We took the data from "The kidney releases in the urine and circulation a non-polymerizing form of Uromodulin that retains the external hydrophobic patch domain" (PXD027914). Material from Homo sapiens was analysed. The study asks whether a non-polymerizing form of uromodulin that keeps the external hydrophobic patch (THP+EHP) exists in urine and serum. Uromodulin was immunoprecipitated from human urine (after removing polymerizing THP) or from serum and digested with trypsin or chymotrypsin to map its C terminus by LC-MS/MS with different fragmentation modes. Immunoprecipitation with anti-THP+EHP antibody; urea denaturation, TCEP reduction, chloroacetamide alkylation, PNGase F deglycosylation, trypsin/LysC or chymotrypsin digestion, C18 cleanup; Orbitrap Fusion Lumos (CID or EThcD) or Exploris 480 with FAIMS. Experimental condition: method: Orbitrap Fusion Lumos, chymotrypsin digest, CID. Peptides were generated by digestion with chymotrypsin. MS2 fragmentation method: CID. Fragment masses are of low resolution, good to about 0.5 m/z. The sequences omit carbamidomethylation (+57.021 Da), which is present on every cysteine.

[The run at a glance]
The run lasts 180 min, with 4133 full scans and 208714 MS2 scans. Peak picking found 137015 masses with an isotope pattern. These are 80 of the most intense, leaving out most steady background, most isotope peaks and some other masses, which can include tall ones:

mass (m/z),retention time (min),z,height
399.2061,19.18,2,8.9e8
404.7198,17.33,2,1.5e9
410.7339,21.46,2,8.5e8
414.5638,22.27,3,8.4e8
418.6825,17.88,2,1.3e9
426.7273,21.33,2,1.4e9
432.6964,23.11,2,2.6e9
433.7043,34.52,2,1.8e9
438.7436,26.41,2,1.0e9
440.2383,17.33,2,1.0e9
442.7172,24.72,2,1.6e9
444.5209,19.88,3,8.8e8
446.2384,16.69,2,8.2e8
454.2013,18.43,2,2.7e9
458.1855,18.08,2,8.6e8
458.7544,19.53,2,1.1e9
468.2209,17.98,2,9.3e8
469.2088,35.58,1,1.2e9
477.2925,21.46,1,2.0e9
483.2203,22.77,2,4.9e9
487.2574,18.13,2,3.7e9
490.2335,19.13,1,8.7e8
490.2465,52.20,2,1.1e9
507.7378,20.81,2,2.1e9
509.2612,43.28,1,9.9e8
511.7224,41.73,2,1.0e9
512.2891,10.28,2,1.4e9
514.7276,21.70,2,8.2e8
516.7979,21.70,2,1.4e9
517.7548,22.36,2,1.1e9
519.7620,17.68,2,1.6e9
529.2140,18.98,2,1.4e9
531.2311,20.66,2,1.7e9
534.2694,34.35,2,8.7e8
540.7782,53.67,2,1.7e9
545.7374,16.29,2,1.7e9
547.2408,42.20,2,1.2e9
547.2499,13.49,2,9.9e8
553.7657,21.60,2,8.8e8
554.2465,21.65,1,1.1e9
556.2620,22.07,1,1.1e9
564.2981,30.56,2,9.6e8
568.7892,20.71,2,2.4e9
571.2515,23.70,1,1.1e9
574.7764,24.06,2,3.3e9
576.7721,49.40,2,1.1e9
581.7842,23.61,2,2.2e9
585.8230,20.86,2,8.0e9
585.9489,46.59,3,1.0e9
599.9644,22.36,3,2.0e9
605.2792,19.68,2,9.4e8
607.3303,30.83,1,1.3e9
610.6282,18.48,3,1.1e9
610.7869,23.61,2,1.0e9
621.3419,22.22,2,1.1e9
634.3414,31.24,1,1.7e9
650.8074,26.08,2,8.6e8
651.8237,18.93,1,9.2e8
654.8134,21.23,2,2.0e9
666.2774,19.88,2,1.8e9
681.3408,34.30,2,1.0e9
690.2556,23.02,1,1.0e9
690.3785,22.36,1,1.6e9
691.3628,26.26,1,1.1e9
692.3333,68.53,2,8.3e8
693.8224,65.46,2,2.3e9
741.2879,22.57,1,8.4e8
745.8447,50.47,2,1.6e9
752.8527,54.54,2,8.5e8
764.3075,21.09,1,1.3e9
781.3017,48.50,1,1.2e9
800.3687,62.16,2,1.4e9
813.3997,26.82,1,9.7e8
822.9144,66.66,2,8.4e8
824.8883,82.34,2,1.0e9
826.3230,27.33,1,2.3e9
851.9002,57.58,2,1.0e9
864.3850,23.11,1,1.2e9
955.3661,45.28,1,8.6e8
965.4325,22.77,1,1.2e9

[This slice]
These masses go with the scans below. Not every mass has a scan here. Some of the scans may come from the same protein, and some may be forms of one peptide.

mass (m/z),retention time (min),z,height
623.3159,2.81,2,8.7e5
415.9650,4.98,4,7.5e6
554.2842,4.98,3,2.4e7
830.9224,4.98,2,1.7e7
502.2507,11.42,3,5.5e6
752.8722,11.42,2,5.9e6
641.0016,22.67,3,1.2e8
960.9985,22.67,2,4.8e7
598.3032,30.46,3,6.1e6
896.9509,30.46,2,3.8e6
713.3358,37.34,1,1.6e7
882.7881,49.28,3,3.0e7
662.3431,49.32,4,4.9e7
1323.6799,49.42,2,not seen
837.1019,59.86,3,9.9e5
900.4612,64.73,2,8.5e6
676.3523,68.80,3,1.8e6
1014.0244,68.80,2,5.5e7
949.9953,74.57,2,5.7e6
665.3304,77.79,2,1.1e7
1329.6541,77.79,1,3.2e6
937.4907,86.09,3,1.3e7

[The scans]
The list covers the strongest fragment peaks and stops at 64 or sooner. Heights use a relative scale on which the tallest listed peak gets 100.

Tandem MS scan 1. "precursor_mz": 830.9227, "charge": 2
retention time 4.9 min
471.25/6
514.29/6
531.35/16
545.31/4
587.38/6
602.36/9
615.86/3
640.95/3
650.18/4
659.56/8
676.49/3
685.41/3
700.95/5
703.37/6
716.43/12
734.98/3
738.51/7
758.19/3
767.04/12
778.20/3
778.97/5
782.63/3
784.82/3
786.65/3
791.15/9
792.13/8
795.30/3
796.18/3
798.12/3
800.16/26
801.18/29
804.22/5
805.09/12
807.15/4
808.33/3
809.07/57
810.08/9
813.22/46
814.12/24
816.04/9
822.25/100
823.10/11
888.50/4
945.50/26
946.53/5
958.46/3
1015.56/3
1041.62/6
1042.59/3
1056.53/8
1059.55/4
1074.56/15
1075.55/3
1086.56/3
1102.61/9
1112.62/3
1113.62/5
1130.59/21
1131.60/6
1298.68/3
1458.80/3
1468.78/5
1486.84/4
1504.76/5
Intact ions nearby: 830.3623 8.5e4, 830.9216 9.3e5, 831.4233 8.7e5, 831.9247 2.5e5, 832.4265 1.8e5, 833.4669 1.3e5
Candidate sequences: {"KGGTSREGGQTAPASTR": 0.99}
Peak labels:
471.25/6 [?]
514.29/6 [y_5-NH3]
531.35/16 [y_5]
545.31/4 [?]
587.38/6 [b_6]
602.36/9 [y_6]
615.86/3 [y_12++]
640.95/3 [?]
650.18/4 [?]
659.56/8 [y_13++]
676.49/3 [?]
685.41/3 [y_7-H2O]
700.95/5 [?]
703.37/6 [y_7]
716.43/12 [b_7]
734.98/3 [?]
738.51/7 [y_15++]
758.19/3 [?]
767.04/12 [y_16++]
778.20/3 [?]
778.97/5 [?]
782.63/3 [?]
784.82/3 [?]
786.65/3 [?]
791.15/9 [?]
792.13/8 [?]
795.30/3 [?]
796.18/3 [?]
798.12/3 [?]
800.16/26 [?]
801.18/29 [?]
804.22/5 [?]
805.09/12 [?]
807.15/4 [?]
808.33/3 [?]
809.07/57 [?]
810.08/9 [?]
813.22/46 [?]
814.12/24 [?]
816.04/9 [?]
822.25/100 [prec-H2O++]
823.10/11 [?]
888.50/4 [y_9]
945.50/26 [y_10]
946.53/5 [y_10 13C]
958.46/3 [b_10]
1015.56/3 [?]
1041.62/6 [b_11-H2O]
1042.59/3 [?]
1056.53/8 [y_11-H2O]
1059.55/4 [b_11]
1074.56/15 [y_11]
1075.55/3 [y_11 13C]
1086.56/3 [?]
1102.61/9 [a_12]
1112.62/3 [b_12-H2O]
1113.62/5 [b_12-NH3]
1130.59/21 [b_12]
1131.60/6 [b_12 13C]
1298.68/3 [b_14]
1458.80/3 [?]
1468.78/5 [b_16-H2O]
1486.84/4 [b_16]
1504.76/5 [?]

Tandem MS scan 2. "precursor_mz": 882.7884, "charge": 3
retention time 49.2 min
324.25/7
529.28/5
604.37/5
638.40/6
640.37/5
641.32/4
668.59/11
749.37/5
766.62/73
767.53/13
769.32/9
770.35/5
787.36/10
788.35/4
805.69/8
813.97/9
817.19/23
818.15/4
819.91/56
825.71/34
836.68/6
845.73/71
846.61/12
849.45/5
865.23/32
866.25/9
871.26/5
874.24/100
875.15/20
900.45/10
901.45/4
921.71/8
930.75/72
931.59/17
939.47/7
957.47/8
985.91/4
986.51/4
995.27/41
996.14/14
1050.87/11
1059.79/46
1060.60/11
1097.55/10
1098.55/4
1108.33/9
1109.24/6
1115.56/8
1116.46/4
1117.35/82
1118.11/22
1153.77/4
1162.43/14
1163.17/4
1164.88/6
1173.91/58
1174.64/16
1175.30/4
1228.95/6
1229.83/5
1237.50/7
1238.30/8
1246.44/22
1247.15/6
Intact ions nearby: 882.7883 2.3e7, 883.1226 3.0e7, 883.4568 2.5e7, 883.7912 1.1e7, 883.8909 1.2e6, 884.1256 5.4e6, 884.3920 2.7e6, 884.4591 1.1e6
Candidate sequences: {"TAQLDEELGGTPVQSRVVQGKEPAH": 0.99}
Peak labels:
324.25/7 [y_3]
529.28/5 [b_5]
604.37/5 [y_11++]
638.40/6 [y_6]
640.37/5 [b_6-H2O]
641.32/4 [?]
668.59/11 [y_12++]
749.37/5 [y_7-NH3]
766.62/73 [y_14++ or y_7]
767.53/13 [?]
769.32/9 [?]
770.35/5 [?]
787.36/10 [b_7]
788.35/4 [b_7 13C]
805.69/8 [?]
813.97/9 [?]
817.19/23 [y_15++]
818.15/4 [?]
819.91/56 [?]
825.71/34 [y_23+++]
836.68/6 [?]
845.73/71 [y_16++]
846.61/12 [?]
849.45/5 [?]
865.23/32 [y_8]
866.25/9 [y_8 13C]
871.26/5 [?]
874.24/100 [y_17++]
875.15/20 [?]
900.45/10 [b_8]
901.45/4 [b_8 13C]
921.71/8 [?]
930.75/72 [y_18++]
931.59/17 [?]
939.47/7 [b_9-H2O]
957.47/8 [b_9]
985.91/4 [?]
986.51/4 [?]
995.27/41 [y_19++]
996.14/14 [?]
1050.87/11 [?]
1059.79/46 [y_20++]
1060.60/11 [?]
1097.55/10 [b_21++ or b_11-H2O]
1098.55/4 [?]
1108.33/9 [y_21-H2O++]
1109.24/6 [?]
1115.56/8 [b_11]
1116.46/4 [b_11 13C]
1117.35/82 [y_21++]
1118.11/22 [?]
1153.77/4 [?]
1162.43/14 [b_22++]
1163.17/4 [?]
1164.88/6 [?]
1173.91/58 [y_22++]
1174.64/16 [?]
1175.30/4 [?]
1228.95/6 [?]
1229.83/5 [?]
1237.50/7 [?]
1238.30/8 [?]
1246.44/22 [b_24++]
1247.15/6 [?]

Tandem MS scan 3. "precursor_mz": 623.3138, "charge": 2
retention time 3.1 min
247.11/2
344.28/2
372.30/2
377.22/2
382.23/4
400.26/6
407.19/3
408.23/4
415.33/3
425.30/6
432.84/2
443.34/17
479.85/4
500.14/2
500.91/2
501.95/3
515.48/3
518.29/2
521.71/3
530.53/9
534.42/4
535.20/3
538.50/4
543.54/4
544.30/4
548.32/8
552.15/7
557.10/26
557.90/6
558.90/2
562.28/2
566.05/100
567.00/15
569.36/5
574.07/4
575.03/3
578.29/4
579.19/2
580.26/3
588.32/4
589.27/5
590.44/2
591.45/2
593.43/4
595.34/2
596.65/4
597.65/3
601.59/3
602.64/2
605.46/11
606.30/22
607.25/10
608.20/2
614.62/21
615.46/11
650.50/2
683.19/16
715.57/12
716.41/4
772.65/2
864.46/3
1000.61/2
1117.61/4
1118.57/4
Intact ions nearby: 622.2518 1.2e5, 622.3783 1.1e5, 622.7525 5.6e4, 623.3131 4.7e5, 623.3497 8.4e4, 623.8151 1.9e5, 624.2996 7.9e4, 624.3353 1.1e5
Candidate sequences: {"KGGTSREGGQTAP": 0.99}
Peak labels:
247.11/2 [?]
344.28/2 [b_4]
372.30/2 [?]
377.22/2 [?]
382.23/4 [?]
400.26/6 [?]
407.19/3 [?]
408.23/4 [?]
415.33/3 [?]
425.30/6 [?]
432.84/2 [?]
443.34/17 [?]
479.85/4 [?]
500.14/2 [?]
500.91/2 [?]
501.95/3 [?]
515.48/3 [?]
518.29/2 [?]
521.71/3 [?]
530.53/9 [?]
534.42/4 [?]
535.20/3 [?]
538.50/4 [?]
543.54/4 [?]
544.30/4 [?]
548.32/8 [?]
552.15/7 [?]
557.10/26 [?]
557.90/6 [?]
558.90/2 [?]
562.28/2 [?]
566.05/100 [b_12++]
567.00/15 [?]
569.36/5 [b_6-H2O]
574.07/4 [?]
575.03/3 [?]
578.29/4 [?]
579.19/2 [?]
580.26/3 [?]
588.32/4 [?]
589.27/5 [?]
590.44/2 [?]
591.45/2 [?]
593.43/4 [?]
595.34/2 [?]
596.65/4 [?]
597.65/3 [?]
601.59/3 [?]
602.64/2 [?]
605.46/11 [?]
606.30/22 [?]
607.25/10 [?]
608.20/2 [?]
614.62/21 [prec-H2O++]
615.46/11 [?]
650.50/2 [?]
683.19/16 [?]
715.57/12 [?]
716.41/4 [?]
772.65/2 [?]
864.46/3 [?]
1000.61/2 [?]
1117.61/4 [y_12]
1118.57/4 [?]

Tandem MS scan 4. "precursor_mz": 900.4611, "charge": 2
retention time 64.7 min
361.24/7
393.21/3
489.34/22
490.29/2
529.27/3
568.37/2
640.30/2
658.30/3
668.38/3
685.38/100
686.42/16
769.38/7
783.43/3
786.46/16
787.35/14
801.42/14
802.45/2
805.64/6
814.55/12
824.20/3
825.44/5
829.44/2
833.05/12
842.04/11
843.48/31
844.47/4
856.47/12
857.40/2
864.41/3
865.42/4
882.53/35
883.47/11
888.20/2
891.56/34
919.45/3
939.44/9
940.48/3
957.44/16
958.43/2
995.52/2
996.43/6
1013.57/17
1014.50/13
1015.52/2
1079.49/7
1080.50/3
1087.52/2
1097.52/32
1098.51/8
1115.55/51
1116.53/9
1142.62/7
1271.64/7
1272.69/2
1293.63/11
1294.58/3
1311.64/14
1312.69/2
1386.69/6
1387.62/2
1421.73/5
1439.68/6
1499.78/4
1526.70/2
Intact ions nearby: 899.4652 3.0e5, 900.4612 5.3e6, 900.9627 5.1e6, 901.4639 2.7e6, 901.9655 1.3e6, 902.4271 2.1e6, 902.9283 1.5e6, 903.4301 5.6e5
Relative to scan 2, this peptide measures about 846.44 Da lighter. Recurring here: that scan's b_5, b_7, b_9 and b_11.
Candidate sequences: {"TAQLDEELGGTPVQSRV": 0.95}
Peak labels:
361.24/7 [y_3]
393.21/3 [?]
489.34/22 [y_4]
490.29/2 [y_4 13C]
529.27/3 [b_5]
568.37/2 [?]
640.30/2 [b_6-H2O]
658.30/3 [b_6]
668.38/3 [y_6-NH3]
685.38/100 [y_6]
686.42/16 [y_6 13C]
769.38/7 [?]
783.43/3 [?]
786.46/16 [y_7]
787.35/14 [b_7]
801.42/14 [?]
802.45/2 [?]
805.64/6 [?]
814.55/12 [y_15++]
824.20/3 [?]
825.44/5 [y_8-H2O]
829.44/2 [?]
833.05/12 [b_16-H2O++]
842.04/11 [b_16++]
843.48/31 [y_8]
844.47/4 [y_8 13C]
856.47/12 [?]
857.40/2 [?]
864.41/3 [?]
865.42/4 [?]
882.53/35 [y_9-H2O or b_8-H2O]
883.47/11 [?]
888.20/2 [?]
891.56/34 [prec-H2O++]
919.45/3 [?]
939.44/9 [b_9-H2O]
940.48/3 [?]
957.44/16 [b_9]
958.43/2 [b_9 13C]
995.52/2 [y_10-H2O]
996.43/6 [b_10-H2O]
1013.57/17 [y_10]
1014.50/13 [b_10]
1015.52/2 [b_10 13C]
1079.49/7 [?]
1080.50/3 [?]
1087.52/2 [a_11]
1097.52/32 [b_11-H2O]
1098.51/8 [?]
1115.55/51 [b_11]
1116.53/9 [b_11 13C]
1142.62/7 [y_11]
1271.64/7 [y_12]
1272.69/2 [y_12 13C]
1293.63/11 [b_13-H2O]
1294.58/3 [?]
1311.64/14 [b_13]
1312.69/2 [b_13 13C]
1386.69/6 [y_13]
1387.62/2 [y_13 13C]
1421.73/5 [b_14-H2O]
1439.68/6 [b_14]
1499.78/4 [y_14]
1526.70/2 [b_15]

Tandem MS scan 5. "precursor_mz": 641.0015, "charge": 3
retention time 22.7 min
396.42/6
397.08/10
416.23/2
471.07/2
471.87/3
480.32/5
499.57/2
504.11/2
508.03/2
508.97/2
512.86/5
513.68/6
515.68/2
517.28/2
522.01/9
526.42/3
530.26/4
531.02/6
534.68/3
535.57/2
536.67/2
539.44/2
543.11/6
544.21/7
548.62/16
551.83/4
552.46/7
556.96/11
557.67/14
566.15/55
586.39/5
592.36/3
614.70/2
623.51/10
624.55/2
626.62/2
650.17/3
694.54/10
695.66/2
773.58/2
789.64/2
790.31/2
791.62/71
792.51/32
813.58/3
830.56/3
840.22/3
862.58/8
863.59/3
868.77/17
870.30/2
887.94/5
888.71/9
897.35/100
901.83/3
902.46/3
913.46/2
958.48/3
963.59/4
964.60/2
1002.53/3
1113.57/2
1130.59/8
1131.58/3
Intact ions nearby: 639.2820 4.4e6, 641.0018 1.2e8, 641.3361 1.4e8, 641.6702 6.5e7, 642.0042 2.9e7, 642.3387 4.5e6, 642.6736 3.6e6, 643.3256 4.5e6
Compared with scan 1, the neutral mass is about 260.15 Da heavier. Shared peaks include scan 1's b_12. Moved by the same mass, divided by the ion's charge: scan 1's y_5 to 791.62 (y_7 here), y_6 to 862.58 (y_8 here), y_7 to 963.59 (y_9 here), y_13++ to 789.64 (y_15++ here), y_15++ to 868.77 (y_17++ here).
Candidate sequences: {"KGGTSREGGQTAPASTRLF": 0.99}
Peak labels:
396.42/6 [?]
397.08/10 [?]
416.23/2 [?]
471.07/2 [?]
471.87/3 [?]
480.32/5 [?]
499.57/2 [?]
504.11/2 [?]
508.03/2 [?]
508.97/2 [?]
512.86/5 [?]
513.68/6 [?]
515.68/2 [?]
517.28/2 [?]
522.01/9 [?]
526.42/3 [?]
530.26/4 [?]
531.02/6 [?]
534.68/3 [?]
535.57/2 [?]
536.67/2 [?]
539.44/2 [?]
543.11/6 [?]
544.21/7 [?]
548.62/16 [b_17+++]
551.83/4 [?]
552.46/7 [?]
556.96/11 [b_12-H2O++]
557.67/14 [?]
566.15/55 [b_12++]
586.39/5 [?]
592.36/3 [?]
614.70/2 [?]
623.51/10 [y_5]
624.55/2 [y_5 13C]
626.62/2 [?]
650.17/3 [?]
694.54/10 [y_6]
695.66/2 [y_6 13C]
773.58/2 [?]
789.64/2 [y_15++]
790.31/2 [?]
791.62/71 [y_7]
792.51/32 [y_7 13C]
813.58/3 [?]
830.56/3 [b_9]
840.22/3 [y_16++]
862.58/8 [y_8]
863.59/3 [y_8 13C]
868.77/17 [y_17++]
870.30/2 [?]
887.94/5 [?]
888.71/9 [?]
897.35/100 [y_18++]
901.83/3 [?]
902.46/3 [?]
913.46/2 [?]
958.48/3 [?]
963.59/4 [y_9]
964.60/2 [y_9 13C]
1002.53/3 [?]
1113.57/2 [?]
1130.59/8 [b_12]
1131.58/3 [b_12 13C]

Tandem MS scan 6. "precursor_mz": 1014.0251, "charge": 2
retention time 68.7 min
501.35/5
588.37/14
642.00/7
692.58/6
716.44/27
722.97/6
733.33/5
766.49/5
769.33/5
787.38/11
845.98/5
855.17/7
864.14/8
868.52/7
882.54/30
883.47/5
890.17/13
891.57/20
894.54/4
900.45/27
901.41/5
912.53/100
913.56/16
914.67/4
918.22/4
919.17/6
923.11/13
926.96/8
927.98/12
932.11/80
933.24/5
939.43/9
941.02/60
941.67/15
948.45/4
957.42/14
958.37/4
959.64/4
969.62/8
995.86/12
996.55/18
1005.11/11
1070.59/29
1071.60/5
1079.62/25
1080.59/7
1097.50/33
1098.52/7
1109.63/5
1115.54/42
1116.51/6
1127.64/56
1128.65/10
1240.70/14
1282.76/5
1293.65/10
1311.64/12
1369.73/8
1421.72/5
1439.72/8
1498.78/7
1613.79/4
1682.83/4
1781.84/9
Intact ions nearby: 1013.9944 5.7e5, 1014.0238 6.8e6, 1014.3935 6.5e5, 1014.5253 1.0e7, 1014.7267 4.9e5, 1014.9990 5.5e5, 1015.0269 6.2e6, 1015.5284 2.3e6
Against scan 4, this peptide measures about 227.13 Da heavier. The peaks in common include scan 4's b_7, b_9, b_11, b_13 and b_14. Shifted by that mass: scan 4's y_3 to 588.37 (y_5 here), y_4 to 716.44 (y_6 here), y_6 to 912.53 (y_8 here), y_8 to 1070.59 (y_10 here), y_10 to 1240.70 (y_12 here).
Candidate sequences: {"TAQLDEELGGTPVQSRVVQ": 0.99}
Peak labels:
501.35/5 [y_4]
588.37/14 [y_5]
642.00/7 [?]
692.58/6 [?]
716.44/27 [y_6]
722.97/6 [?]
733.33/5 [?]
766.49/5 [?]
769.33/5 [b_7-H2O]
787.38/11 [b_7]
845.98/5 [?]
855.17/7 [?]
864.14/8 [y_16++]
868.52/7 [?]
882.54/30 [b_8-H2O or b_17-H2O++]
883.47/5 [?]
890.17/13 [?]
891.57/20 [b_17++]
894.54/4 [y_8-H2O]
900.45/27 [b_8]
901.41/5 [b_8 13C]
912.53/100 [y_8]
913.56/16 [y_8 13C]
914.67/4 [?]
918.22/4 [?]
919.17/6 [?]
923.11/13 [?]
926.96/8 [?]
927.98/12 [y_17++]
932.11/80 [b_18-H2O++]
933.24/5 [?]
939.43/9 [b_9-H2O]
941.02/60 [b_18++]
941.67/15 [?]
948.45/4 [?]
957.42/14 [b_9]
958.37/4 [b_9 13C]
959.64/4 [?]
969.62/8 [?]
995.86/12 [?]
996.55/18 [y_9-NH3 or b_10-H2O]
1005.11/11 [prec-H2O++]
1070.59/29 [y_10]
1071.60/5 [y_10 13C]
1079.62/25 [?]
1080.59/7 [?]
1097.50/33 [b_11-H2O]
1098.52/7 [?]
1109.63/5 [y_11-H2O]
1115.54/42 [b_11]
1116.51/6 [b_11 13C]
1127.64/56 [y_11]
1128.65/10 [y_11 13C]
1240.70/14 [y_12]
1282.76/5 [?]
1293.65/10 [b_13-H2O]
1311.64/12 [b_13]
1369.73/8 [y_13]
1421.72/5 [b_14-H2O]
1439.72/8 [b_14]
1498.78/7 [?]
1613.79/4 [y_15]
1682.83/4 [b_16]
1781.84/9 [b_17]

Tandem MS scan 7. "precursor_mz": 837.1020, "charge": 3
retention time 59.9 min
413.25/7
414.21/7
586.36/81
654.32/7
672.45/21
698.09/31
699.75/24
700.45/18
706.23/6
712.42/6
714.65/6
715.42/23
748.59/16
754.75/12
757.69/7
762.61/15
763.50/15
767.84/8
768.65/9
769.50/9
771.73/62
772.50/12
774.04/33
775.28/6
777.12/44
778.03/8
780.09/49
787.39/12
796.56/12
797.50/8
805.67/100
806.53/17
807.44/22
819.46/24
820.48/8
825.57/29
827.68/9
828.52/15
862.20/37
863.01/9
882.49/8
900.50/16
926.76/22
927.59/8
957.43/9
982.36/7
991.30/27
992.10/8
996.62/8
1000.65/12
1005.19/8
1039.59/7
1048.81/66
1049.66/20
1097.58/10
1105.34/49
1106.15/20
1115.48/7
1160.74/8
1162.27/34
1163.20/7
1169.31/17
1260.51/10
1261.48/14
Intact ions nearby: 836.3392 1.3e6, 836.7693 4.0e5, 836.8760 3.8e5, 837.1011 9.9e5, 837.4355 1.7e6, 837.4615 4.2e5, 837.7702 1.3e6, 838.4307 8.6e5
Against scan 2, the neutral mass is about 137.06 Da lighter. Recurring here: scan 2's b_7, b_8, b_9, b_11 and b_22++. Moved by the same mass, divided by the ion's charge: scan 2's y_15++ to 748.59 (y_14++ here), y_16++ to 777.12 (y_15++ here), y_17++ to 805.67 (y_16++ here), y_18++ to 862.20 (y_17++ here), y_19++ to 926.76 (y_18++ here).
Candidate sequences: {"TAQLDEELGGTPVQSRVVQGKEPA": 0.99}
Peak labels:
413.25/7 [?]
414.21/7 [?]
586.36/81 [?]
654.32/7 [?]
672.45/21 [?]
698.09/31 [y_13++]
699.75/24 [y_20+++]
700.45/18 [?]
706.23/6 [?]
712.42/6 [?]
714.65/6 [?]
715.42/23 [?]
748.59/16 [y_14++]
754.75/12 [?]
757.69/7 [?]
762.61/15 [?]
763.50/15 [?]
767.84/8 [?]
768.65/9 [?]
769.50/9 [?]
771.73/62 [?]
772.50/12 [?]
774.04/33 [?]
775.28/6 [?]
777.12/44 [y_15++]
778.03/8 [?]
780.09/49 [y_22+++]
787.39/12 [b_7]
796.56/12 [y_16-H2O++]
797.50/8 [?]
805.67/100 [y_16++]
806.53/17 [?]
807.44/22 [?]
819.46/24 [?]
820.48/8 [?]
825.57/29 [?]
827.68/9 [y_8]
828.52/15 [?]
862.20/37 [y_17++]
863.01/9 [?]
882.49/8 [?]
900.50/16 [b_8]
926.76/22 [y_18++]
927.59/8 [?]
957.43/9 [b_9]
982.36/7 [?]
991.30/27 [y_19++]
992.10/8 [?]
996.62/8 [?]
1000.65/12 [?]
1005.19/8 [b_19++]
1039.59/7 [y_20-H2O++]
1048.81/66 [y_20++]
1049.66/20 [?]
1097.58/10 [b_21++ or b_11-H2O]
1105.34/49 [y_21++]
1106.15/20 [?]
1115.48/7 [b_11]
1160.74/8 [?]
1162.27/34 [b_22++]
1163.20/7 [?]
1169.31/17 [y_22++]
1260.51/10 [?]
1261.48/14 [?]

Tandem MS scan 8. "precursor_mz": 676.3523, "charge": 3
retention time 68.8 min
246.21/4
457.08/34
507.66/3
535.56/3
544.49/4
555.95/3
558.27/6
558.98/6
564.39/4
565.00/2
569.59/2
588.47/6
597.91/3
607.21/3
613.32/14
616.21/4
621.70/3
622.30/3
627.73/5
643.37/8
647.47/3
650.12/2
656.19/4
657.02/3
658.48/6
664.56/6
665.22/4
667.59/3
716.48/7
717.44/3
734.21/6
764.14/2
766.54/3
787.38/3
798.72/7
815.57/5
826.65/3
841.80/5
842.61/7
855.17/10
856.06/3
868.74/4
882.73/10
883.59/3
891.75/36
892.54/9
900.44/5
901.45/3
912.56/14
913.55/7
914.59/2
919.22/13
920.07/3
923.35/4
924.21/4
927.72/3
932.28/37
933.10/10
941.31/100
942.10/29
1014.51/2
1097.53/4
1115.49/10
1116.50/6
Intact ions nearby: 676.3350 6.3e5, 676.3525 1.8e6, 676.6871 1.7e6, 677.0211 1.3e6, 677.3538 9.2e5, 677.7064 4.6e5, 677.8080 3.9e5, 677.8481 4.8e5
Same neutral mass as scan 6, in a different charge state and at about the same time. Shared peaks include that scan's b_7, b_8, b_11, b_17++, b_18++, y_5, y_6 and y_8.
Candidate sequences: {"TAQLDEELGGTPVQSRVVQ": 0.99}
Peak labels:
246.21/4 [y_2]
457.08/34 [y_8++]
507.66/3 [?]
535.56/3 [?]
544.49/4 [?]
555.95/3 [?]
558.27/6 [?]
558.98/6 [?]
564.39/4 [y_11++]
565.00/2 [?]
569.59/2 [?]
588.47/6 [y_5]
597.91/3 [?]
607.21/3 [?]
613.32/14 [?]
616.21/4 [?]
621.70/3 [?]
622.30/3 [?]
627.73/5 [?]
643.37/8 [?]
647.47/3 [?]
650.12/2 [?]
656.19/4 [?]
657.02/3 [?]
658.48/6 [b_6]
664.56/6 [?]
665.22/4 [?]
667.59/3 [?]
716.48/7 [y_6]
717.44/3 [y_6 13C]
734.21/6 [?]
764.14/2 [?]
766.54/3 [?]
787.38/3 [b_7]
798.72/7 [?]
815.57/5 [y_7]
826.65/3 [?]
841.80/5 [?]
842.61/7 [?]
855.17/10 [y_16-H2O++]
856.06/3 [?]
868.74/4 [?]
882.73/10 [b_17-H2O++]
883.59/3 [?]
891.75/36 [b_17++]
892.54/9 [?]
900.44/5 [b_8]
901.45/3 [b_8 13C]
912.56/14 [y_8]
913.55/7 [y_8 13C]
914.59/2 [?]
919.22/13 [y_17-H2O++]
920.07/3 [?]
923.35/4 [?]
924.21/4 [?]
927.72/3 [?]
932.28/37 [b_18-H2O++]
933.10/10 [?]
941.31/100 [b_18++]
942.10/29 [?]
1014.51/2 [b_10]
1097.53/4 [?]
1115.49/10 [b_11]
1116.50/6 [b_11 13C]

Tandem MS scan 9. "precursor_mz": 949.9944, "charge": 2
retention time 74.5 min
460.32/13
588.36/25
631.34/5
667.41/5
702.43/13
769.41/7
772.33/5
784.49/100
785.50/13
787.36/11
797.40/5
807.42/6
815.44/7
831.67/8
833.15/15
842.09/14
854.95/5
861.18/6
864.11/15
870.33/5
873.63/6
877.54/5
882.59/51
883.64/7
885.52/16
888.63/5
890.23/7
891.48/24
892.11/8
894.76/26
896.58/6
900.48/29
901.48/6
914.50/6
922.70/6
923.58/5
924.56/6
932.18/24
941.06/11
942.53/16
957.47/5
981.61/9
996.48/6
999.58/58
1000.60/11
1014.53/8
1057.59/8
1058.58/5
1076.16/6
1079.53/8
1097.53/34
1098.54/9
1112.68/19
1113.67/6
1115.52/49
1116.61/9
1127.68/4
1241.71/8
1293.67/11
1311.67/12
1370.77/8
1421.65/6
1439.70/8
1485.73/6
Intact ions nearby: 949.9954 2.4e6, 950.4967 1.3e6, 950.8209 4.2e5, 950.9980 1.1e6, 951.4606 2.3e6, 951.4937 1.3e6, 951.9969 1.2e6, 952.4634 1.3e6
Relative to scan 4, the neutral mass is about 99.07 Da heavier. The peaks in common include scan 4's b_7, b_9, b_10, b_11, b_13, b_14 and b_16++. Shifted by that mass: that scan's y_3 to 460.32 (y_4 here), y_4 to 588.36 (y_5 here), y_6 to 784.49 (y_7 here), y_7 to 885.52 (y_8 here), y_8 to 942.53 (y_9 here).
Candidate sequences: {"TAQLDEELGGTPVQSRVV": 0.99}
Peak labels:
460.32/13 [y_4]
588.36/25 [y_5]
631.34/5 [?]
667.41/5 [?]
702.43/13 [?]
769.41/7 [b_7-H2O]
772.33/5 [?]
784.49/100 [y_7]
785.50/13 [y_7 13C]
787.36/11 [b_7]
797.40/5 [?]
807.42/6 [?]
815.44/7 [?]
831.67/8 [?]
833.15/15 [?]
842.09/14 [b_16++]
854.95/5 [?]
861.18/6 [?]
864.11/15 [y_16++]
870.33/5 [?]
873.63/6 [?]
877.54/5 [?]
882.59/51 [b_17-H2O++ or b_8-H2O]
883.64/7 [?]
885.52/16 [y_8]
888.63/5 [?]
890.23/7 [?]
891.48/24 [b_17++]
892.11/8 [?]
894.76/26 [?]
896.58/6 [?]
900.48/29 [b_8]
901.48/6 [b_8 13C]
914.50/6 [?]
922.70/6 [?]
923.58/5 [?]
924.56/6 [y_9-H2O]
932.18/24 [?]
941.06/11 [prec-H2O++]
942.53/16 [y_9]
957.47/5 [b_9]
981.61/9 [y_10-H2O]
996.48/6 [b_10-H2O]
999.58/58 [y_10]
1000.60/11 [y_10 13C]
1014.53/8 [b_10]
1057.59/8 [?]
1058.58/5 [?]
1076.16/6 [?]
1079.53/8 [?]
1097.53/34 [b_11-H2O]
1098.54/9 [?]
1112.68/19 [y_11]
1113.67/6 [y_11 13C]
1115.52/49 [b_11]
1116.61/9 [b_11 13C]
1127.68/4 [?]
1241.71/8 [y_12]
1293.67/11 [b_13-H2O]
1311.67/12 [b_13]
1370.77/8 [y_13]
1421.65/6 [b_14-H2O]
1439.70/8 [b_14]
1485.73/6 [y_14]

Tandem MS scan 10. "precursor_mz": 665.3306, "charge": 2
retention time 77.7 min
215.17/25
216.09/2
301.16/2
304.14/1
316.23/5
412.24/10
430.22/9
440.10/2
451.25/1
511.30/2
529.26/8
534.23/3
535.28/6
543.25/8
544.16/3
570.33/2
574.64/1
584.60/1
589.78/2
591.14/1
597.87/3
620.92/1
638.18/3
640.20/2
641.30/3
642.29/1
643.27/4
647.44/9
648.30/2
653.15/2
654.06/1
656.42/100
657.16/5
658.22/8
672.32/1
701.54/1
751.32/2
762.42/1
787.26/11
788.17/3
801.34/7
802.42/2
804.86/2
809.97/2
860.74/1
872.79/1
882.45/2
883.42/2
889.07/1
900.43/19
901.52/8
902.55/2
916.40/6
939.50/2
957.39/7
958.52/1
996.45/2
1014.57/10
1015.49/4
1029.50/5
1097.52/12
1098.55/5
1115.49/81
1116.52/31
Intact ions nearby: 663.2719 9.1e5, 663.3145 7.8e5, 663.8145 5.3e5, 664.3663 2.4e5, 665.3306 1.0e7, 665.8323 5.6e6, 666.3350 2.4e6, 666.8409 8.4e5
Compared with scan 4, the neutral mass is about 470.26 Da lighter. Shared peaks include that scan's b_5, b_6, b_7, b_9, b_10 and b_11. Moved by the same mass: scan 4's y_6 to 215.17 (y_2 here), y_7 to 316.23 (y_3 here), y_10 to 543.25 (y_6 here), y_12 to 801.34 (y_8 here), y_13 to 916.40 (y_9 here).
Candidate sequences: {"TAQLDEELGGTPV": 0.99}
Peak labels:
215.17/25 [y_2]
216.09/2 [?]
301.16/2 [?]
304.14/1 [?]
316.23/5 [y_3]
412.24/10 [y_5-H2O]
430.22/9 [y_5]
440.10/2 [?]
451.25/1 [?]
511.30/2 [?]
529.26/8 [b_5]
534.23/3 [?]
535.28/6 [?]
543.25/8 [y_6]
544.16/3 [y_6 13C]
570.33/2 [?]
574.64/1 [?]
584.60/1 [?]
589.78/2 [?]
591.14/1 [?]
597.87/3 [?]
620.92/1 [?]
638.18/3 [?]
640.20/2 [b_6-H2O]
641.30/3 [b_6-NH3]
642.29/1 [b_6-NH3 13C]
643.27/4 [?]
647.44/9 [?]
648.30/2 [?]
653.15/2 [?]
654.06/1 [?]
656.42/100 [prec-H2O++]
657.16/5 [?]
658.22/8 [b_6]
672.32/1 [?]
701.54/1 [?]
751.32/2 [?]
762.42/1 [?]
787.26/11 [b_7]
788.17/3 [b_7 13C]
801.34/7 [y_8]
802.42/2 [y_8 13C]
804.86/2 [?]
809.97/2 [?]
860.74/1 [?]
872.79/1 [?]
882.45/2 [?]
883.42/2 [?]
889.07/1 [?]
900.43/19 [b_8]
901.52/8 [b_8 13C]
902.55/2 [?]
916.40/6 [y_9]
939.50/2 [?]
957.39/7 [b_9]
958.52/1 [b_9 13C]
996.45/2 [?]
1014.57/10 [b_10]
1015.49/4 [b_10 13C]
1029.50/5 [y_10]
1097.52/12 [b_11-H2O]
1098.55/5 [?]
1115.49/81 [b_11]
1116.52/31 [b_11 13C]

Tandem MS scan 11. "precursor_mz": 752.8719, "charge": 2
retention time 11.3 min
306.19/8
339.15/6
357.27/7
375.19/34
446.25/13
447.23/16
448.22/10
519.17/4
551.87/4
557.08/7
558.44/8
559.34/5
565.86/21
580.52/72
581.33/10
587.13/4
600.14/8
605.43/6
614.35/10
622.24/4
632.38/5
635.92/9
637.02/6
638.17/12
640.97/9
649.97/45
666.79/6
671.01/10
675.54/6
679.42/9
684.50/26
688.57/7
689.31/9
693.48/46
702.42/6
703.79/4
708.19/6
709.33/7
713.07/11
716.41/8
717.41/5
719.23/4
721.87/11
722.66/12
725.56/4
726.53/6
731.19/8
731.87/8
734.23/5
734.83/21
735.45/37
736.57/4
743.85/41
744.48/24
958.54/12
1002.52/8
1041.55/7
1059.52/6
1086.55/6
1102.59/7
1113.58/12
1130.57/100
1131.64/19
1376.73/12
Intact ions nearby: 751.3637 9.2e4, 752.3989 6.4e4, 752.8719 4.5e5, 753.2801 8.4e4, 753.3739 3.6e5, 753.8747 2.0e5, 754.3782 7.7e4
Relative to scan 1, the neutral mass is about 156.10 Da lighter. Recurring here: scan 1's b_7, b_10, b_11 and b_12. Moved by the same mass, divided by the ion's charge: that scan's y_5 to 375.19 (y_4 here), y_6 to 446.25 (y_5 here), y_16++ to 689.31 (y_15++ here).
Candidate sequences: {"KGGTSREGGQTAPAST": 0.99}
Peak labels:
306.19/8 [?]
339.15/6 [?]
357.27/7 [y_4-H2O]
375.19/34 [y_4]
446.25/13 [y_5]
447.23/16 [?]
448.22/10 [?]
519.17/4 [?]
551.87/4 [?]
557.08/7 [?]
558.44/8 [?]
559.34/5 [?]
565.86/21 [b_12++]
580.52/72 [?]
581.33/10 [?]
587.13/4 [?]
600.14/8 [?]
605.43/6 [?]
614.35/10 [b_13++]
622.24/4 [?]
632.38/5 [?]
635.92/9 [?]
637.02/6 [?]
638.17/12 [?]
640.97/9 [?]
649.97/45 [b_14++]
666.79/6 [?]
671.01/10 [?]
675.54/6 [?]
679.42/9 [?]
684.50/26 [?]
688.57/7 [?]
689.31/9 [y_15++]
693.48/46 [b_15++]
702.42/6 [?]
703.79/4 [?]
708.19/6 [?]
709.33/7 [?]
713.07/11 [?]
716.41/8 [b_7]
717.41/5 [b_7 13C]
719.23/4 [?]
721.87/11 [?]
722.66/12 [?]
725.56/4 [?]
726.53/6 [?]
731.19/8 [?]
731.87/8 [?]
734.23/5 [?]
734.83/21 [?]
735.45/37 [?]
736.57/4 [?]
743.85/41 [prec-H2O++]
744.48/24 [?]
958.54/12 [b_10]
1002.52/8 [?]
1041.55/7 [b_11-H2O]
1059.52/6 [b_11]
1086.55/6 [?]
1102.59/7 [a_12]
1113.58/12 [b_12-NH3]
1130.57/100 [b_12]
1131.64/19 [b_12 13C]
1376.73/12 [y_15]

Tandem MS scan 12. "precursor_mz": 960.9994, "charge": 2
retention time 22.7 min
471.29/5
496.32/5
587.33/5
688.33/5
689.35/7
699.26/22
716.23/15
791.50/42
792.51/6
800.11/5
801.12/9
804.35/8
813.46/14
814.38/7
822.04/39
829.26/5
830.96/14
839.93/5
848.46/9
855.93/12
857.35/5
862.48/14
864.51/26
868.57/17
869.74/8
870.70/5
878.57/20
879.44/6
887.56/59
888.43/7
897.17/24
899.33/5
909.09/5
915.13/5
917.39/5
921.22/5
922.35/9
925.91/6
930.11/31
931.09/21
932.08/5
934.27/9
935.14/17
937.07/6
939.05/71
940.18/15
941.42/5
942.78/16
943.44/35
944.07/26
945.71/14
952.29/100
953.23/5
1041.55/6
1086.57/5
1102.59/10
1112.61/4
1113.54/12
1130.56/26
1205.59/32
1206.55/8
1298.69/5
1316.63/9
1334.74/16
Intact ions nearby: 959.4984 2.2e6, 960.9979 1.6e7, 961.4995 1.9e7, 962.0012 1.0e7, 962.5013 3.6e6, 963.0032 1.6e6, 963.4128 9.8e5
Same neutral mass as scan 5, in a different charge state and at about the same time. The peaks in common include scan 5's b_12, y_7, y_8, y_16++, y_17++ and y_18++.
Candidate sequences: {"KGGTSREGGQTAPASTRLF": 0.99}
Peak labels:
471.29/5 [?]
496.32/5 [?]
587.33/5 [b_6]
688.33/5 [a_7]
689.35/7 [?]
699.26/22 [b_7-NH3]
716.23/15 [b_7]
791.50/42 [y_7]
792.51/6 [y_7 13C]
800.11/5 [?]
801.12/9 [?]
804.35/8 [?]
813.46/14 [?]
814.38/7 [?]
822.04/39 [b_17++]
829.26/5 [?]
830.96/14 [y_16-H2O++]
839.93/5 [y_16++]
848.46/9 [?]
855.93/12 [?]
857.35/5 [?]
862.48/14 [y_8]
864.51/26 [?]
868.57/17 [y_17++]
869.74/8 [?]
870.70/5 [?]
878.57/20 [b_18++]
879.44/6 [?]
887.56/59 [?]
888.43/7 [?]
897.17/24 [y_18++]
899.33/5 [?]
909.09/5 [?]
915.13/5 [?]
917.39/5 [?]
921.22/5 [?]
922.35/9 [?]
925.91/6 [?]
930.11/31 [?]
931.09/21 [?]
932.08/5 [?]
934.27/9 [?]
935.14/17 [?]
937.07/6 [?]
939.05/71 [?]
940.18/15 [?]
941.42/5 [?]
942.78/16 [?]
943.44/35 [?]
944.07/26 [?]
945.71/14 [?]
952.29/100 [prec-H2O++]
953.23/5 [?]
1041.55/6 [b_11-H2O]
1086.57/5 [?]
1102.59/10 [a_12]
1112.61/4 [b_12-H2O]
1113.54/12 [b_12-NH3]
1130.56/26 [b_12]
1205.59/32 [y_12]
1206.55/8 [y_12 13C]
1298.69/5 [b_14]
1316.63/9 [y_13-H2O]
1334.74/16 [y_13]

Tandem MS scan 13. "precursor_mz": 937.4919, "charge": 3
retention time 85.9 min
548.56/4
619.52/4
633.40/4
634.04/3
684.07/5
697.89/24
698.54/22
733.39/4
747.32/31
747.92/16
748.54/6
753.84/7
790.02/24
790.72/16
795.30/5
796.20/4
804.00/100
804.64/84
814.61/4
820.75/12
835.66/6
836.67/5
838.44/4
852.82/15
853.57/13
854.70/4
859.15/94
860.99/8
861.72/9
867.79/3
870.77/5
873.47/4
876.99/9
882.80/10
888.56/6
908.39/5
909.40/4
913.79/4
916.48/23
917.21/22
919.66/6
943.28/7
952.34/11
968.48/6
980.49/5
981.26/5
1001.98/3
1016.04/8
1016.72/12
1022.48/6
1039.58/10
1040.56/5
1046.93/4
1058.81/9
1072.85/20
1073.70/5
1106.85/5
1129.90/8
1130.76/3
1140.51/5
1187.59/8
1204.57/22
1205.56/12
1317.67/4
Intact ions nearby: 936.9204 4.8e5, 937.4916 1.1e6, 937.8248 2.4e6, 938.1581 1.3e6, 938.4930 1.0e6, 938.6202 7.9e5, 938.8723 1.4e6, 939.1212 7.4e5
Candidate sequences: {"[Gln->pyro-Glu]-QVRANSAGATRAVEVLPKAGALNSNDAF": 0.99}
Peak labels:
548.56/4 [?]
619.52/4 [?]
633.40/4 [?]
634.04/3 [?]
684.07/5 [?]
697.89/24 [b_14++]
698.54/22 [?]
733.39/4 [?]
747.32/31 [b_15++]
747.92/16 [?]
748.54/6 [?]
753.84/7 [?]
790.02/24 [?]
790.72/16 [?]
795.30/5 [?]
796.20/4 [?]
804.00/100 [b_16++]
804.64/84 [?]
814.61/4 [?]
820.75/12 [b_25+++]
835.66/6 [?]
836.67/5 [?]
838.44/4 [b_9]
852.82/15 [?]
853.57/13 [?]
854.70/4 [?]
859.15/94 [?]
860.99/8 [?]
861.72/9 [?]
867.79/3 [?]
870.77/5 [?]
873.47/4 [?]
876.99/9 [?]
882.80/10 [b_27+++]
888.56/6 [?]
908.39/5 [y_9]
909.40/4 [y_9 13C]
913.79/4 [?]
916.48/23 [b_18++]
917.21/22 [?]
919.66/6 [?]
943.28/7 [?]
952.34/11 [b_19++]
968.48/6 [?]
980.49/5 [?]
981.26/5 [?]
1001.98/3 [?]
1016.04/8 [b_21++]
1016.72/12 [?]
1022.48/6 [y_20++]
1039.58/10 [?]
1040.56/5 [?]
1046.93/4 [?]
1058.81/9 [?]
1072.85/20 [b_22++]
1073.70/5 [?]
1106.85/5 [?]
1129.90/8 [b_23++ or y_23++]
1130.76/3 [?]
1140.51/5 [?]
1187.59/8 [?]
1204.57/22 [y_12]
1205.56/12 [y_12 13C]
1317.67/4 [y_13]

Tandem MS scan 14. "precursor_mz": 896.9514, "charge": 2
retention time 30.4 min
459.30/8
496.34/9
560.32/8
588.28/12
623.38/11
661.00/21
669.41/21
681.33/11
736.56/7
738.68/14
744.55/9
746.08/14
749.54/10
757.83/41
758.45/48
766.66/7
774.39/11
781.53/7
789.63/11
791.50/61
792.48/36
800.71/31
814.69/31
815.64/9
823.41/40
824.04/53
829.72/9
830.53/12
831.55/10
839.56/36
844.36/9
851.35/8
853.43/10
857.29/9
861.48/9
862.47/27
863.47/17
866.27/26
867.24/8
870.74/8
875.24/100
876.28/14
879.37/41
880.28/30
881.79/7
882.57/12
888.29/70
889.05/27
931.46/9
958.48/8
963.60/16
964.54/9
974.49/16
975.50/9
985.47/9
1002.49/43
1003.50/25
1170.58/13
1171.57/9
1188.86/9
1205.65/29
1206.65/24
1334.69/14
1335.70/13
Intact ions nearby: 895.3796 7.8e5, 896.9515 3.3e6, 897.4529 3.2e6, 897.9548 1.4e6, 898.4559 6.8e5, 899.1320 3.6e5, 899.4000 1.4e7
Relative to scan 5, this peptide measures about 128.09 Da lighter. The peaks in common include scan 5's y_5, y_7, y_8, y_9 and y_15++. Shifted by that mass: scan 5's b_12 to 1002.49 (b_11 here).
Candidate sequences: {"GGTSREGGQTAPASTRLF": 0.99}
Peak labels:
459.30/8 [b_5]
496.34/9 [?]
560.32/8 [a_6]
588.28/12 [b_6]
623.38/11 [y_5]
661.00/21 [?]
669.41/21 [?]
681.33/11 [?]
736.56/7 [?]
738.68/14 [?]
744.55/9 [?]
746.08/14 [y_14++]
749.54/10 [?]
757.83/41 [b_16++]
758.45/48 [?]
766.66/7 [?]
774.39/11 [y_7-NH3]
781.53/7 [?]
789.63/11 [y_15++]
791.50/61 [y_7]
792.48/36 [y_7 13C]
800.71/31 [?]
814.69/31 [b_17++]
815.64/9 [?]
823.41/40 [?]
824.04/53 [?]
829.72/9 [?]
830.53/12 [b_9]
831.55/10 [?]
839.56/36 [?]
844.36/9 [?]
851.35/8 [?]
853.43/10 [?]
857.29/9 [?]
861.48/9 [?]
862.47/27 [y_8]
863.47/17 [y_8 13C]
866.27/26 [?]
867.24/8 [?]
870.74/8 [?]
875.24/100 [?]
876.28/14 [?]
879.37/41 [?]
880.28/30 [?]
881.79/7 [?]
882.57/12 [?]
888.29/70 [prec-H2O++]
889.05/27 [?]
931.46/9 [b_10]
958.48/8 [?]
963.60/16 [y_9]
964.54/9 [y_9 13C]
974.49/16 [a_11]
975.50/9 [?]
985.47/9 [b_11-NH3]
1002.49/43 [b_11]
1003.50/25 [b_11 13C]
1170.58/13 [b_13]
1171.57/9 [b_13 13C]
1188.86/9 [?]
1205.65/29 [y_12]
1206.65/24 [y_12 13C]
1334.69/14 [y_13]
1335.70/13 [y_13 13C]

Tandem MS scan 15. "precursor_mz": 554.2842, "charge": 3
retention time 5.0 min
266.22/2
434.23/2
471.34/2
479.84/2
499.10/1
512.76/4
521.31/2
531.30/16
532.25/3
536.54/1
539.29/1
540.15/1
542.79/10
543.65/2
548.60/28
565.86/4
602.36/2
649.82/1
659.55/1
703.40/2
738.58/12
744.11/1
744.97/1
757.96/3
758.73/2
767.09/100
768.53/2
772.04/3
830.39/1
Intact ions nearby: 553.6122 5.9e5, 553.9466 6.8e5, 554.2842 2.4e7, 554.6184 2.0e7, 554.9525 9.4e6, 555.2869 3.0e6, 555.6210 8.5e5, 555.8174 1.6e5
The same neutral mass as scan 1, at another charge and at about the same time. The peaks in common include that scan's y_5, y_6, y_7, y_15++ and y_16++.
Candidate sequences: {"KGGTSREGGQTAPASTR": 0.99}
Peak labels:
266.22/2 [y_5++]
434.23/2 [?]
471.34/2 [?]
479.84/2 [b_10++]
499.10/1 [?]
512.76/4 [?]
521.31/2 [b_11-H2O++]
531.30/16 [y_5]
532.25/3 [y_5 13C]
536.54/1 [?]
539.29/1 [?]
540.15/1 [?]
542.79/10 [?]
543.65/2 [?]
548.60/28 [prec-H2O+++]
565.86/4 [b_12++]
602.36/2 [y_6]
649.82/1 [?]
659.55/1 [?]
703.40/2 [y_7]
738.58/12 [y_15++]
744.11/1 [?]
744.97/1 [?]
757.96/3 [y_16-H2O++]
758.73/2 [?]
767.09/100 [y_16++]
768.53/2 [?]
772.04/3 [?]
830.39/1 [b_9]

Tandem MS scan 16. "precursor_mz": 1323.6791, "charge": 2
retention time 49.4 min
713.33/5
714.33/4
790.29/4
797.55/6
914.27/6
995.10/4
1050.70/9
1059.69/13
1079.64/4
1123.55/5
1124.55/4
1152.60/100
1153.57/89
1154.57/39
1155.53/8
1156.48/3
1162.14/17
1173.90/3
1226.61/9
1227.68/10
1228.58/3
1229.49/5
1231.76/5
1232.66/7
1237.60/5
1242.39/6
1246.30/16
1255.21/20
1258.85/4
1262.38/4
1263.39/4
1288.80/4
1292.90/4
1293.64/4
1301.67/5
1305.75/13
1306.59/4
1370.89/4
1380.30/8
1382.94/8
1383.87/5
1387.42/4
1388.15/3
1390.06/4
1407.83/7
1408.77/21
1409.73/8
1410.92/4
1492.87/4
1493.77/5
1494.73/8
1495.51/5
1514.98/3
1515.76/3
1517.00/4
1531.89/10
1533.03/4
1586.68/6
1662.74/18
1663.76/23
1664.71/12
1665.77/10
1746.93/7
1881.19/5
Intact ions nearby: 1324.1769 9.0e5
The same neutral mass as scan 2, in a different charge state and at about the same time. The peaks in common include that scan's b_22++, b_24++, y_19++ and y_20++.
Candidate sequences: {"TAQLDEELGGTPVQSRVVQGKEPAH": 0.90}
Peak labels:
713.33/5 [?]
714.33/4 [?]
790.29/4 [?]
797.55/6 [?]
914.27/6 [?]
995.10/4 [y_19++]
1050.70/9 [y_20-H2O++]
1059.69/13 [y_20++]
1079.64/4 [?]
1123.55/5 [?]
1124.55/4 [?]
1152.60/100 [?]
1153.57/89 [?]
1154.57/39 [?]
1155.53/8 [?]
1156.48/3 [?]
1162.14/17 [b_22++]
1173.90/3 [?]
1226.61/9 [?]
1227.68/10 [?]
1228.58/3 [?]
1229.49/5 [?]
1231.76/5 [?]
1232.66/7 [?]
1237.60/5 [?]
1242.39/6 [?]
1246.30/16 [b_24++]
1255.21/20 [?]
1258.85/4 [?]
1262.38/4 [?]
1263.39/4 [?]
1288.80/4 [?]
1292.90/4 [?]
1293.64/4 [b_13-H2O]
1301.67/5 [?]
1305.75/13 [?]
1306.59/4 [?]
1370.89/4 [?]
1380.30/8 [?]
1382.94/8 [?]
1383.87/5 [?]
1387.42/4 [?]
1388.15/3 [?]
1390.06/4 [?]
1407.83/7 [?]
1408.77/21 [?]
1409.73/8 [?]
1410.92/4 [?]
1492.87/4 [?]
1493.77/5 [?]
1494.73/8 [?]
1495.51/5 [?]
1514.98/3 [?]
1515.76/3 [?]
1517.00/4 [?]
1531.89/10 [y_14]
1533.03/4 [y_14 13C]
1586.68/6 [?]
1662.74/18 [?]
1663.76/23 [?]
1664.71/12 [?]
1665.77/10 [?]
1746.93/7 [y_17]
1881.19/5 [?]

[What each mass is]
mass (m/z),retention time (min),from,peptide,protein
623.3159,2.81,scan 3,KGGTSREGGQTAP,GSN
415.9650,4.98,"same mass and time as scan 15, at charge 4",KGGTSREGGQTAPASTR,GSN
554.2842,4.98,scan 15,KGGTSREGGQTAPASTR,GSN
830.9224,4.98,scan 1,KGGTSREGGQTAPASTR,GSN
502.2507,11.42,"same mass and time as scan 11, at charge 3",KGGTSREGGQTAPAST,GSN
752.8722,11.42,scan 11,KGGTSREGGQTAPAST,GSN
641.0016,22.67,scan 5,KGGTSREGGQTAPASTRLF,GSN
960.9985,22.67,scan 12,KGGTSREGGQTAPASTRLF,GSN
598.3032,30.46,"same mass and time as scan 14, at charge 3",GGTSREGGQTAPASTRLF,GSN
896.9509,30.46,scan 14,GGTSREGGQTAPASTRLF,GSN
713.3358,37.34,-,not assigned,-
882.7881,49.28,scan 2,TAQLDEELGGTPVQSRVVQGKEPAH,GSN
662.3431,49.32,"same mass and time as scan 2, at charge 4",TAQLDEELGGTPVQSRVVQGKEPAH,GSN
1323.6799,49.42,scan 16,TAQLDEELGGTPVQSRVVQGKEPAH,GSN
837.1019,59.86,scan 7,TAQLDEELGGTPVQSRVVQGKEPA,GSN
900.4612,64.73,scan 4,TAQLDEELGGTPVQSRV,GSN
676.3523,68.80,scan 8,TAQLDEELGGTPVQSRVVQ,GSN
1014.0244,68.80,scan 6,TAQLDEELGGTPVQSRVVQ,GSN
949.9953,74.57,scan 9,TAQLDEELGGTPVQSRVV,GSN
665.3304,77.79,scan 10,TAQLDEELGGTPV,GSN
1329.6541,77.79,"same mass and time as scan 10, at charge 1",TAQLDEELGGTPV,GSN
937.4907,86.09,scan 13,[Gln->pyro-Glu]-QVRANSAGATRAVEVLPKAGALNSNDAF,GSN

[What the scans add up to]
- Scans 1, 2, 3, 4, 5, 6, 7, 8, 9, 10, 11, 12, 13, 14, 15 and 16: 12 peptides of Gelsolin (GSN, P06396). These scans cover residues 510-534 and 548-594 of its 782 residues.